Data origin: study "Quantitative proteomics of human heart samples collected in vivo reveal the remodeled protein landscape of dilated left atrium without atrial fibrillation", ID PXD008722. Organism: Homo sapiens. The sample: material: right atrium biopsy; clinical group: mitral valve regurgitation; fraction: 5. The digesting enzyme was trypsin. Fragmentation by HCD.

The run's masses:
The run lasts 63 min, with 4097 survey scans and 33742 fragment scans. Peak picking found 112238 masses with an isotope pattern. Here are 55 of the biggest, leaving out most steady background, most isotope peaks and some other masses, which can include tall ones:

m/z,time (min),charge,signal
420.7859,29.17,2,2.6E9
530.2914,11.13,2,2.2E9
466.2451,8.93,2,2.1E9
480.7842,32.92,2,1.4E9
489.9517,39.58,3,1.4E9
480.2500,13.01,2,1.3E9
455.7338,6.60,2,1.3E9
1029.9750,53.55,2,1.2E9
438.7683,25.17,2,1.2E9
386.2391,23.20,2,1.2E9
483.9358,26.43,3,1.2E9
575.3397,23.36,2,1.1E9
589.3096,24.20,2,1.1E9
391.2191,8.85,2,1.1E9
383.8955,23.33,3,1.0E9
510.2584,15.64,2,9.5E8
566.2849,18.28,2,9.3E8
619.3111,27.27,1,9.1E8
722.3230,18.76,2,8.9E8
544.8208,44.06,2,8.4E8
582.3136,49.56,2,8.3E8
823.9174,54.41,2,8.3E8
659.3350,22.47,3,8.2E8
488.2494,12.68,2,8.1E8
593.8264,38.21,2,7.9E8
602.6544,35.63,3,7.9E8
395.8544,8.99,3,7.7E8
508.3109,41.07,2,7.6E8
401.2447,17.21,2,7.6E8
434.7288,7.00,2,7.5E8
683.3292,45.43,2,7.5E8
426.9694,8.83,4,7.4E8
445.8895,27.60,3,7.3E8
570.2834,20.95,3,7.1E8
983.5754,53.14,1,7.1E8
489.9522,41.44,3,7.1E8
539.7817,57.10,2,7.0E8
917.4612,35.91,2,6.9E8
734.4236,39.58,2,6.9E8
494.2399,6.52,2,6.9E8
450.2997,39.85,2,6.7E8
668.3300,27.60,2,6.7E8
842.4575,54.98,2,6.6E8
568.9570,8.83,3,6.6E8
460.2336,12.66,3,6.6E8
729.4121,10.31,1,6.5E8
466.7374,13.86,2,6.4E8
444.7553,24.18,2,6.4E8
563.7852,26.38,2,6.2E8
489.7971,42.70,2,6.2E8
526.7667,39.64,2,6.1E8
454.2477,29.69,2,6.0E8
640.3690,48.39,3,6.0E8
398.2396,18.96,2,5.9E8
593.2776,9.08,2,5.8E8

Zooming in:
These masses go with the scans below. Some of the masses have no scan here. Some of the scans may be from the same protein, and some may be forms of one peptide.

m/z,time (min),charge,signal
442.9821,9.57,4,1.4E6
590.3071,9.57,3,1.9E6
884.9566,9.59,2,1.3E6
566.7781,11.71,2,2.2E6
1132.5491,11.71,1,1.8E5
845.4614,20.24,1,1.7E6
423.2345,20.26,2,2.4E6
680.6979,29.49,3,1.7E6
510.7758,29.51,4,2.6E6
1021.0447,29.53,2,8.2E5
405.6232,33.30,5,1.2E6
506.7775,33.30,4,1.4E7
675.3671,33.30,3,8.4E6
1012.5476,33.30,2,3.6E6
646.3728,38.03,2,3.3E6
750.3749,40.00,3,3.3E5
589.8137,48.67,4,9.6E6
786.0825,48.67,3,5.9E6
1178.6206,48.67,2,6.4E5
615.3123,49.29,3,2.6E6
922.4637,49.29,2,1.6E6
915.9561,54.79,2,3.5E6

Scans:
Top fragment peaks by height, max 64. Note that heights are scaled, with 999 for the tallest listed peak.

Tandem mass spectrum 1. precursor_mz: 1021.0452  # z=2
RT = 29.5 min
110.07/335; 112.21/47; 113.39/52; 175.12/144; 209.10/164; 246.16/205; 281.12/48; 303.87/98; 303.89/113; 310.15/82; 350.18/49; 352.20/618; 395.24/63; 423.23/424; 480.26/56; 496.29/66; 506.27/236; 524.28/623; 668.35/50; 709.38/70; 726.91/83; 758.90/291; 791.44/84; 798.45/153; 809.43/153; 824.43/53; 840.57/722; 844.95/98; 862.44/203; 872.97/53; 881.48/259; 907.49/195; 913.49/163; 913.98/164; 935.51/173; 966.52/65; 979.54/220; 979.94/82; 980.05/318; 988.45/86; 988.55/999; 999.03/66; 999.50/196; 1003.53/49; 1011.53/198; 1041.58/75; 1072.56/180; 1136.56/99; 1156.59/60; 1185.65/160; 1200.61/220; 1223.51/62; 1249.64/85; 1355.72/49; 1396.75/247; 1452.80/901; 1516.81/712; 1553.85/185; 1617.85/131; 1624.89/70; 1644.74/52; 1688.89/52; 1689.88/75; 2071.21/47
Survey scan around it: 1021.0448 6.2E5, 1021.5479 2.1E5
Likeliest peptide: TLHATPGILHHGGILM[Oxidation]EAR with an M+1 precursor [0.99]
Source protein: Xin actin-binding repeat-containing protein 1 (XIRP1, Q702N8)
Interpreted peaks: precursor-CH4SO^2 (988.55); y14-CH4SO (1452.80); y14 (1516.81); b5 (524.28); b3 (352.20); b4 (423.23); imm. H (110.07); y14^2 (758.90); b5-H2O (506.27); y2 (246.16); y8 (862.44); precursor-H2O^2 (1011.53); y9 (999.50); y15-CH4SO (1553.85); y10-CH4SO (1072.56); y9-CH4SO (935.51); internal HA (209.10); y11-CH4SO (1185.65); y15^2 (809.43); y8-CH4SO (798.45); y1 (175.12); y15 (1617.85); y10 (1136.56); y16^2 (844.95); y11 (1249.64); b8 (791.44); y14-CH4SO^2 (726.91); internal HAT (310.15); b10 (1041.58); y16-CH4SO (1624.89); a5 (496.29); a4 (395.24); y16 (1688.89)

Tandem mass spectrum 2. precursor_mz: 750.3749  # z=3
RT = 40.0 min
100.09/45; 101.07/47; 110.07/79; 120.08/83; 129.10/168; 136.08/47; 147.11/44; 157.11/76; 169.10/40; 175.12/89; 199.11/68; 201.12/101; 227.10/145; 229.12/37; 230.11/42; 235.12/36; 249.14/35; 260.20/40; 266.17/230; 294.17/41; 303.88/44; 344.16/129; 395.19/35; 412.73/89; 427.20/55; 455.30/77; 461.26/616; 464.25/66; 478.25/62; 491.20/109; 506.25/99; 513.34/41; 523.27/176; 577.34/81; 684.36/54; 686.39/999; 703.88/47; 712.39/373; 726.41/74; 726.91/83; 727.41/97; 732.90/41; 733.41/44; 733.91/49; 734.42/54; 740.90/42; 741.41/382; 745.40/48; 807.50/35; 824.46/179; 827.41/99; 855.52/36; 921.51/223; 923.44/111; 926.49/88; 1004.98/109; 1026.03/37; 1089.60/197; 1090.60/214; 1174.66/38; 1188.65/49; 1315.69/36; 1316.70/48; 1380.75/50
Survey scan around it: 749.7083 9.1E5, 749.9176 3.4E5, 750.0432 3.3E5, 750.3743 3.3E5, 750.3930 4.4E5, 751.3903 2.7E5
Likeliest peptide: DITQC[Carbamidomethyl]SVQPEPAPPSASPLPR with an M+2 precursor [0.80]
Source protein: Xin actin-binding repeat-containing protein 1 (XIRP1, Q702N8), if the peptide is right
Interpreted peaks: y9^2 (461.26); y9 (921.51); y11 iso1 (1090.60); y11 (1089.60); y8 (824.46); a2 (201.12); y7 (727.41); y1 (175.12); y8^2 (412.73); y1-H2O (157.11); y13 iso1 (1316.70); imm. Q (101.07); b2 (229.12); y13 (1315.69); internal PEPA (395.19)

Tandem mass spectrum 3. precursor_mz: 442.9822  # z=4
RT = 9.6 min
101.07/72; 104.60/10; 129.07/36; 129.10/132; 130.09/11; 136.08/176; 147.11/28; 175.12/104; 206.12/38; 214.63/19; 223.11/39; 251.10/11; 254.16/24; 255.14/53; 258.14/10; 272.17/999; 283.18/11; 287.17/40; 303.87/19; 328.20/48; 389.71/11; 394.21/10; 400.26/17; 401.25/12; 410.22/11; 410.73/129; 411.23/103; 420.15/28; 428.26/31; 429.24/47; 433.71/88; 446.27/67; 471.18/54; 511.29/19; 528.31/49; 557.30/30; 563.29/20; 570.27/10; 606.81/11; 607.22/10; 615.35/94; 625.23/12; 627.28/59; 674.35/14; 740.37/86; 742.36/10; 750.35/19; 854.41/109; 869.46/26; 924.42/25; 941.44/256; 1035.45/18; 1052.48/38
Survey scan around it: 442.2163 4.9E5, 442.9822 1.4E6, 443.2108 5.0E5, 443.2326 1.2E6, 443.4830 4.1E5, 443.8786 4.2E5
Likeliest peptide: KAGATQSNIRPGGGSDPR [0.90]
Source protein: Xin actin-binding repeat-containing protein 1 (XIRP1, Q702N8)
Interpreted peaks: y2 (272.17); y1 (175.12); b5-H2O (411.23); b8-H2O (740.37); imm. Q (101.07); y7-H2O (627.28); internal PGGGSD (471.18); y2-NH3 (255.14); b4 (328.20); b5 (429.24); b5-H2O^2 (206.12); internal AG (129.07); b6 (557.30); y2-H2O (254.16); y11^2 (563.29); a5 (401.25); y12^2 (606.81); y6-H2O (570.27)

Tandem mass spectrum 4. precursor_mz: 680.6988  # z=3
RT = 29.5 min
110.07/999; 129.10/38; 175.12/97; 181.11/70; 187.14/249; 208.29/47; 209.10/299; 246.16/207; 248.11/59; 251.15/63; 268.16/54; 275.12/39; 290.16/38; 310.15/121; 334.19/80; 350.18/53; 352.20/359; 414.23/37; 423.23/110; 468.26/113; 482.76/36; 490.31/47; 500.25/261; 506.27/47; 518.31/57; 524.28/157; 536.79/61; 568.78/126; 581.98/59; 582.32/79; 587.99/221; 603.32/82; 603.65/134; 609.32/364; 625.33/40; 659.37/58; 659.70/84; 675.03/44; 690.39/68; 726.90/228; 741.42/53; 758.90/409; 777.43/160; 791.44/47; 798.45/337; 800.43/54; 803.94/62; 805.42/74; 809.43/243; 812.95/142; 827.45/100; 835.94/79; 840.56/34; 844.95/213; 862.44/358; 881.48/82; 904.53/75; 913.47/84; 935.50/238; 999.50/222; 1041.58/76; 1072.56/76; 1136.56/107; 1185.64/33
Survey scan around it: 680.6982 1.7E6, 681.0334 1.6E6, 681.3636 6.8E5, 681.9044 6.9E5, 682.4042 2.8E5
Likeliest peptide: TLHATPGILHHGGILM[Oxidation]EAR [0.99]
Source protein: Xin actin-binding repeat-containing protein 1 (XIRP1, Q702N8)
Interpreted peaks: imm. H (110.07); y14^2 (758.90); y17^3 (609.32); b3 (352.20); y8 (862.44); y8-CH4SO (798.45); internal HA (209.10); y9^2 (500.25); a2 (187.14); y15^2 (809.43); y9-CH4SO (935.50); y14-CH4SO^2 (726.90); y9 (999.50); y16^2 (844.95); y2 (246.16); y15-CH4SO^2 (777.43); b5 (524.28); y16-CH4SO^2 (812.95); y10^2 (568.78); internal HAT (310.15); y9-CH4SO^2 (468.26); b4 (423.23); y10 (1136.56); y1 (175.12); precursor-CH4SO^3 iso1 (659.70); y17^2 (913.47); y17-CH4SO^2 (881.48); b3-H2O (334.19); y16-H2O^2 (835.94); y10-CH4SO (1072.56); b10 (1041.58); b9 (904.53); y7 (805.42); internal HA-CO (181.11); internal LH (251.15); y10-CH4SO^2 (536.79); precursor-CH4SO^3 (659.37); internal PGILH (518.31); internal PGI (268.16); y7-CH4SO (741.42); b5-H2O (506.27); b8 (791.44); precursor-NH3^3 (675.03); y11^2 (625.33); internal HH (275.12); y11-CH4SO (1185.64)

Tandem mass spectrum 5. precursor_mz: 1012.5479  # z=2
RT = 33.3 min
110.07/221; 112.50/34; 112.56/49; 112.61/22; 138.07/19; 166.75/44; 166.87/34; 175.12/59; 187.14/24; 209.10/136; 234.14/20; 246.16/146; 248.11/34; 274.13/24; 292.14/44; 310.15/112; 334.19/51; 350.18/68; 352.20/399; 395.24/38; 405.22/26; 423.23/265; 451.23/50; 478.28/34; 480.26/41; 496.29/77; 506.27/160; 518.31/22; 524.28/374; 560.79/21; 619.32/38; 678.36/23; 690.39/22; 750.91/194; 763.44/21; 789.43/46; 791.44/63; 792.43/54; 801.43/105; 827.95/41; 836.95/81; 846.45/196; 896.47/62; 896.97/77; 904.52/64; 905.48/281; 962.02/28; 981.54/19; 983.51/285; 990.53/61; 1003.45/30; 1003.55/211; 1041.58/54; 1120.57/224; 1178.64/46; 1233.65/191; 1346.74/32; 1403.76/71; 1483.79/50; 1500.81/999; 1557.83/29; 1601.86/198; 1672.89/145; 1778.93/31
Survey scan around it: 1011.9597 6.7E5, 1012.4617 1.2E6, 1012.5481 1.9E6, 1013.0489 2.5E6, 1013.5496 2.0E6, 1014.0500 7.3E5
Compared with scan 4, this peptide measures about 15.99 Da lighter. Recurring here: scan 4's b3, b4, b5, b8, b9, b10, y1 and y2. Shifted by that mass, divided by the ion's charge: scan 4's y7 to 789.43, y8 to 846.45, y9 to 983.51, y10 to 1120.57, y10^2 to 560.79.
Likeliest peptide: TLHATPGILHHGGILMEAR [0.99]
Source protein: Xin actin-binding repeat-containing protein 1 (XIRP1, Q702N8)
Interpreted peaks: y14 (1500.81); b3 (352.20); b5 (524.28); y9 (983.51); y17^2 (905.48); b4 (423.23); y10 (1120.57); imm. H (110.07); precursor-H2O^2 (1003.55); y15 (1601.86); y8 (846.45); y14^2 (750.91); y11 (1233.65); b5-H2O (506.27); y2 (246.16); y16 (1672.89); internal HA (209.10); internal HAT (310.15); y15^2 (801.43); y16^2 (836.95); y17-NH3^2 (896.97); a5 (496.29); y13 (1403.76); b9 (904.52); b8 (791.44); y17-H2O^2 (896.47); y1 (175.12); y15-H2O^2 (792.43); b10 (1041.58); b3-H2O (334.19); y14-NH3 (1483.79); y7 (789.43); b11 (1178.64); internal HAT-H2O (292.14); y16-H2O^2 (827.95); y5 (619.32); a4 (395.24); y12 (1346.74); b17 (1778.93); y18^2 (962.02); b4-H2O (405.22); a2 (187.14); b7 (678.36); internal PGILH (518.31); y10^2 (560.79); a8 (763.44)

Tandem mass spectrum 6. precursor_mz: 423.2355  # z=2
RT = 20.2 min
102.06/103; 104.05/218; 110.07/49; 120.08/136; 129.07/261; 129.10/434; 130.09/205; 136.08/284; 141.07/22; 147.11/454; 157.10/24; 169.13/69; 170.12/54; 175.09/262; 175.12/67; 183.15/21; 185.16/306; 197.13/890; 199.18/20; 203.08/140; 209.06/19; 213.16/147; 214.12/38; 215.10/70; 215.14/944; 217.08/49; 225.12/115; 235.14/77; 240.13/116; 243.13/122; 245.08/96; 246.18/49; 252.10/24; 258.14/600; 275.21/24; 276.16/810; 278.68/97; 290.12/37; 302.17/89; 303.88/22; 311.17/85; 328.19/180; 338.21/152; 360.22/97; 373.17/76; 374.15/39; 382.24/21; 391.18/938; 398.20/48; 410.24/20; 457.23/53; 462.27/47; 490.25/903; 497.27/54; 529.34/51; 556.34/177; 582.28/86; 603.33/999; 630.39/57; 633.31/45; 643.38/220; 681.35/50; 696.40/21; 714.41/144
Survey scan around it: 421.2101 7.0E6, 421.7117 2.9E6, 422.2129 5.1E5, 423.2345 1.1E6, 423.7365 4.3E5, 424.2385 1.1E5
Likeliest peptide: EILVDEK [0.98]
Source protein: Xin actin-binding repeat-containing protein 1 (XIRP1, Q702N8)
Interpreted peaks: y5 (603.33); a2 (215.14); y3 (391.18); y4 (490.25); y2 (276.16); y2-H2O (258.14); y1 (147.11); y1-H2O (129.10); internal LV-CO (185.16); y1-NH3 (130.09); internal LVD (328.19); b3-H2O (338.21); internal LV (213.16); b2 (243.13); b2-H2O (225.12); a1 (102.06); internal DE (245.08); y5^2 (302.17); y3-H2O (373.17); internal VD (215.10); internal LVDE (457.23); b6-H2O (681.35); internal DE-CO (217.08); y3-NH3 (374.15)

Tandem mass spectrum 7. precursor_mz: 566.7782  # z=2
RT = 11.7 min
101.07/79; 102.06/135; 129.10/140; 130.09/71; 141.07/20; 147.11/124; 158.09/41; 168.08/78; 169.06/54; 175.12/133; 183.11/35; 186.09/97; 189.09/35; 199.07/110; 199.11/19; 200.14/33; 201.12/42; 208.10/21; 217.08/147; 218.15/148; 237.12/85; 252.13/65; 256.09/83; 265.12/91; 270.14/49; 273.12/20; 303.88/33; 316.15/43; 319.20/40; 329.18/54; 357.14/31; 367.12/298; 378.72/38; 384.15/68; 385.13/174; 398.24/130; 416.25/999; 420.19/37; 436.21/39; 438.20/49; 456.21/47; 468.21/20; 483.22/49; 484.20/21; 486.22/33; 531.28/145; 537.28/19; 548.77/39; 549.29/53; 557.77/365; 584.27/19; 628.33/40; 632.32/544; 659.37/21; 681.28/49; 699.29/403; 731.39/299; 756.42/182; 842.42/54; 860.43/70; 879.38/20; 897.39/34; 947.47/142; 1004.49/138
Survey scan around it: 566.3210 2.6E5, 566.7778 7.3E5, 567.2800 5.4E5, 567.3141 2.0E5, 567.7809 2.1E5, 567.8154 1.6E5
Likeliest peptide: QGSEVTDPTAK [0.99]
Source protein: Xin actin-binding repeat-containing protein 1 (XIRP1, Q702N8)
Interpreted peaks: y4 (416.25); y6 (632.32); b7-H2O (699.29); precursor-H2O^2 (557.77); y7 (731.39); b4-NH3 (385.13); y2 (218.15); internal SE (217.08); y5 (531.28); y9 (947.47); y1-H2O (129.10); y10 (1004.49); imm. E (102.06); y4-H2O (398.24); y1 (147.11); internal SE-H2O (199.07); b2 (186.09); b3-NH3 (256.09); a1 (101.07); b2-H2O (168.08); y1-NH3 (130.09); y8 (860.43); b4-H2O (384.15); internal PTA-H2O (252.13); b2-NH3 (169.06); y8-H2O (842.42); b5-H2O (483.22); internal PTA (270.14); internal SEV (316.15); y2-NH3 (201.12); a2 (158.09); y3 (319.20); internal SE-CO (189.09); b9-H2O (897.39); y2-H2O (200.14); b5-NH3 (484.20); b3 (273.12); b6-H2O (584.27); internal PT (199.11)

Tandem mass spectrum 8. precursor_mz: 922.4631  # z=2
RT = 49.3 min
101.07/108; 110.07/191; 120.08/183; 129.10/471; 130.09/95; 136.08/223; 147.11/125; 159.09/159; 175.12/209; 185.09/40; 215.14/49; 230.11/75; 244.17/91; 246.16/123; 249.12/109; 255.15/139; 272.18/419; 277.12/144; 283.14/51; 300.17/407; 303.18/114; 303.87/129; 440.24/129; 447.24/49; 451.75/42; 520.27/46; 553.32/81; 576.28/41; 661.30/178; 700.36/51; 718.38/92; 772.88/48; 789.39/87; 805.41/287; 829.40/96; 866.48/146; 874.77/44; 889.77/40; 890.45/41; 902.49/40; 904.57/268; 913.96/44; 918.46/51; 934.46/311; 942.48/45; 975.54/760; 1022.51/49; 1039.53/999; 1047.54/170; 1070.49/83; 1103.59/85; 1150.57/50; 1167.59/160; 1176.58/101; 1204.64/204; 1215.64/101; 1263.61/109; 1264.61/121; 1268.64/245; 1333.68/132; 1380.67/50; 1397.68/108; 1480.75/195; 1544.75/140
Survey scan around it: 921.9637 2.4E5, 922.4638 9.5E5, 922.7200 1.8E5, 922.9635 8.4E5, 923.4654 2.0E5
Likeliest peptide: WLFETQPLEM[Oxidation]IHQR [0.99]
Source protein: Xin actin-binding repeat-containing protein 1 (XIRP1, Q702N8)
Interpreted peaks: y8 (1039.53); y8-CH4SO (975.54); a2 (272.18); b2 (300.17); y10 (1268.64); y1 (175.12); y10-CH4SO (1204.64); y12-CH4SO (1480.75); imm. H (110.07); imm. F (120.08); y9 (1167.59); imm. W (159.09); internal FE (277.12); y12 (1544.75); y11-CH4SO (1333.68); y3 (440.24); y2 (303.18); internal FE-CO (249.12); imm. Q (101.07); y11 (1397.68); y6 (829.40); y9-CH4SO (1103.59); y4 (553.32); internal TQ (230.11); y5 (700.36); y9-NH3 (1150.57); y11-NH3 (1380.67); b3 (447.24); y8-NH3 (1022.51); y12^2 (772.88); y8^2 (520.27); y7 (942.48); b4 (576.28)

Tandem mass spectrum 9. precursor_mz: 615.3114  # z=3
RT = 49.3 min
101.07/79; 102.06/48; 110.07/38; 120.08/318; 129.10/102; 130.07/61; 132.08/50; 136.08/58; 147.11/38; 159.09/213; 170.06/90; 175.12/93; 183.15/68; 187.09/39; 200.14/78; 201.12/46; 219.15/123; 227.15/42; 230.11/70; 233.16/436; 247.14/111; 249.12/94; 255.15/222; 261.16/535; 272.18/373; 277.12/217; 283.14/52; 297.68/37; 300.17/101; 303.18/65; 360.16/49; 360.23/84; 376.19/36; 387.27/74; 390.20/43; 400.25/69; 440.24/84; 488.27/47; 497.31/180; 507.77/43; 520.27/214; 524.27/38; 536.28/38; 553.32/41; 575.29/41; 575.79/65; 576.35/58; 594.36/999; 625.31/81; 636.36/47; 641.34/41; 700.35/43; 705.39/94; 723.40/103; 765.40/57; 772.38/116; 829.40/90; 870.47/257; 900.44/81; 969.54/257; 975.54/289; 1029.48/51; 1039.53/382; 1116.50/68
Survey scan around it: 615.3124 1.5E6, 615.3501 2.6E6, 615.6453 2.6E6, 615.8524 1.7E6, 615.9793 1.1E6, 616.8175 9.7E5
Same neutral mass as scan 8, at another charge and at about the same time. Recurring here: scan 8's y1, y2, y3, y4, y5, y6, y8 and y8^2.
Likeliest peptide: WLFETQPLEM[Oxidation]IHQR [0.99]
Source protein: Xin actin-binding repeat-containing protein 1 (XIRP1, Q702N8)
Interpreted peaks: y8 (1039.53); a2 (272.18); imm. F (120.08); y8-CH4SO (975.54); y8^2 (520.27); imm. W (159.09); b2 (300.17); y1 (175.12); y6 (829.40); y3 (440.24); imm. Q (101.07); y9-NH3^2 (575.79); y2 (303.18); y6-CH4SO (765.40); imm. E (102.06); y8-CH4SO^2 (488.27); y5-CH4SO (636.36); y5 (700.35); internal LFE (390.20); y4 (553.32); y9-H2O^2 (575.29); imm. H (110.07)

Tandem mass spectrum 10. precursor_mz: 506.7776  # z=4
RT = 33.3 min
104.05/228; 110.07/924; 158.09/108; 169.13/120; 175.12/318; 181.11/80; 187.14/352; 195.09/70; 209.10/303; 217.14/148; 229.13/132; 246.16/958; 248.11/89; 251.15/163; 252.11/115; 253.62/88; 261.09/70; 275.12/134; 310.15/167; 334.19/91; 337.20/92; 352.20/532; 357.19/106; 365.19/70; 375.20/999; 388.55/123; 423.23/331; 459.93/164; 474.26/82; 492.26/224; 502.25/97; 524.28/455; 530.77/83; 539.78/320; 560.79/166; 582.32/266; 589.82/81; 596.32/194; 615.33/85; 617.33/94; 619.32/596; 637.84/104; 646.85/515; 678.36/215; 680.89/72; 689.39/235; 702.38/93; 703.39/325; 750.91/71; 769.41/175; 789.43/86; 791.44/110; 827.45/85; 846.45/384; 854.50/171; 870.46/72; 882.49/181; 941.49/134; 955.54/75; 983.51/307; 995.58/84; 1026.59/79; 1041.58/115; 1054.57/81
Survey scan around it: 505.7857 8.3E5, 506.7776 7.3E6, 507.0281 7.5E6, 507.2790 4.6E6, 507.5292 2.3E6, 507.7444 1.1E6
The same neutral mass as scan 5, at another charge and at about the same time. Recurring here: scan 5's y1, y2, y5, y7, y8, y9, y10^2 and y14^2.
Likeliest peptide: TLHATPGILHHGGILMEAR [0.99]
Source protein: Xin actin-binding repeat-containing protein 1 (XIRP1, Q702N8)
Interpreted peaks: y3 (375.20); y2 (246.16); imm. H (110.07); y5 (619.32); b3 (352.20); b13^2 (646.85); b5 (524.28); y8 (846.45); a2 (187.14); b4 (423.23); b14^2 (703.39); y1 (175.12); y9 (983.51); internal HA (209.10); imm. M (104.05); y9^2 (492.26); b7 (678.36); internal HAT (310.15); y10^2 (560.79); internal LH (251.15); internal HH (275.12); y2-NH3 (229.13); b10 (1041.58); internal HGG (252.11); b8 (791.44); y1-NH3 (158.09); y3-H2O (357.19); b13-H2O^2 (637.84); y11^2 (617.33); y13^2 (702.38); b3-H2O (334.19); y4^2 (253.62); y7 (789.43); b11^2 (589.82); internal HA-CO (181.11); y14^2 (750.91); internal HG (195.09); internal HGGI (365.19); internal ME (261.09)

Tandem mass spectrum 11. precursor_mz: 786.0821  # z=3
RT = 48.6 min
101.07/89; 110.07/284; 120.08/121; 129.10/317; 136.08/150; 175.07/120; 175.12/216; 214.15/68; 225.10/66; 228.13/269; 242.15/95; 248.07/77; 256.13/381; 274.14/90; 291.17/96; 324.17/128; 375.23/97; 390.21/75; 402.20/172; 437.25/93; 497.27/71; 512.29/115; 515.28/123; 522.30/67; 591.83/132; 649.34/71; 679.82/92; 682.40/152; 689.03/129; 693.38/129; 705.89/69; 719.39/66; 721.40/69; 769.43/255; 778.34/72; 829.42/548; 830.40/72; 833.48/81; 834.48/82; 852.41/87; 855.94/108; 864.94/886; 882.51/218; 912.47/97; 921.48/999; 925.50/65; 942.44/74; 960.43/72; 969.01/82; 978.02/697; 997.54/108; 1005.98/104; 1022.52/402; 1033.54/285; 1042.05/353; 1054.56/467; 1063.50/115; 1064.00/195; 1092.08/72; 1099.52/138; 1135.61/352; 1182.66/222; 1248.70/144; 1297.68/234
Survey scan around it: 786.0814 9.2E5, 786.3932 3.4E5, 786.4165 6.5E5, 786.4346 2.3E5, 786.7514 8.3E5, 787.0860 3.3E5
Likeliest peptide: SSVQLLASC[Carbamidomethyl]IDKGDLSGLHSLR [0.99]
Source protein: Xin actin-binding repeat-containing protein 1 (XIRP1, Q702N8)
Interpreted peaks: y17^2 (921.48); y16^2 (864.94); y18^2 (978.02); y15^2 (829.42); y10 (1054.56); b3-H2O (256.13); y19^2 (1042.05); y19-NH3^2 (1033.54); imm. H (110.07); internal VQ (228.13); y7 (769.43); y12 (1297.68); y11 (1182.66); y8 (882.51); y1 (175.12); b4 (402.20); y6 (682.40); y11^2 (591.83); b5 (515.28); b2 (175.07); y4 (512.29); y16-H2O^2 (855.94); y9 (997.54); y3 (375.23); y17-H2O^2 (912.47); internal QL (242.15); b3 (274.14); imm. Q (101.07); y18-H2O^2 (969.01); internal SC[Carbamidomethyl] (248.07); b5-H2O (497.27); y12^2 (649.34); y13^2 (705.89); internal QL-CO (214.15); internal HS (225.10)
Likely co-fragmented peptide: VSHLLGINVTDFTR (2+), giving b3 (324.17); b4 (437.25); b8 (834.48); y9 (1022.52); y10 (1135.61); y11 (1248.70)

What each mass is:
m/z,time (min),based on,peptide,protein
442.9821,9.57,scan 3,KAGATQSNIRPGGGSDPR,XIRP1
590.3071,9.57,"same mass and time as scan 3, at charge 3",KAGATQSNIRPGGGSDPR,XIRP1
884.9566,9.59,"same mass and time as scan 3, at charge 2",KAGATQSNIRPGGGSDPR,XIRP1
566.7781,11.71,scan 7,QGSEVTDPTAK,XIRP1
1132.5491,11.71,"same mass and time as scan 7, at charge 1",QGSEVTDPTAK,XIRP1
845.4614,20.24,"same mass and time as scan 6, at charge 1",EILVDEK,XIRP1
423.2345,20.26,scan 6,EILVDEK,XIRP1
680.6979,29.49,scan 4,TLHATPGILHHGGILM[Oxidation]EAR,XIRP1
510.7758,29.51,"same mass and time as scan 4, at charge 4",TLHATPGILHHGGILM[Oxidation]EAR,XIRP1
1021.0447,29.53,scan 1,TLHATPGILHHGGILM[Oxidation]EAR with an M+1 precursor,XIRP1
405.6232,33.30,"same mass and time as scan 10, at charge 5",TLHATPGILHHGGILMEAR,XIRP1
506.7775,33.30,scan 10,TLHATPGILHHGGILMEAR,XIRP1
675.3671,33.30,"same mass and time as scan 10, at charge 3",TLHATPGILHHGGILMEAR,XIRP1
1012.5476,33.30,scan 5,TLHATPGILHHGGILMEAR,XIRP1
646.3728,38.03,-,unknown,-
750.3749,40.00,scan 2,DITQC[Carbamidomethyl]SVQPEPAPPSASPLPR with an M+2 precursor (uncertain),"XIRP1, if the peptide is right"
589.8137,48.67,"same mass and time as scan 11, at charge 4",SSVQLLASC[Carbamidomethyl]IDKGDLSGLHSLR,XIRP1
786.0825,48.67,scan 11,SSVQLLASC[Carbamidomethyl]IDKGDLSGLHSLR,XIRP1
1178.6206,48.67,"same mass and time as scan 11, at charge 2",SSVQLLASC[Carbamidomethyl]IDKGDLSGLHSLR,XIRP1
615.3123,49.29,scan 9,WLFETQPLEM[Oxidation]IHQR,XIRP1
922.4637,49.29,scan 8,WLFETQPLEM[Oxidation]IHQR,XIRP1
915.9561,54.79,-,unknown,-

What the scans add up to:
- Scans 1, 3, 4, 5, 6, 7, 8, 9, 10 and 11: 6 peptides of Xin actin-binding repeat-containing protein 1 (XIRP1, Q702N8). These scans cover residues 321-327, 552-565, 610-620, 777-795, 924-945 and 1095-1112 of its 1843 residues. Scan 2 may belong here too.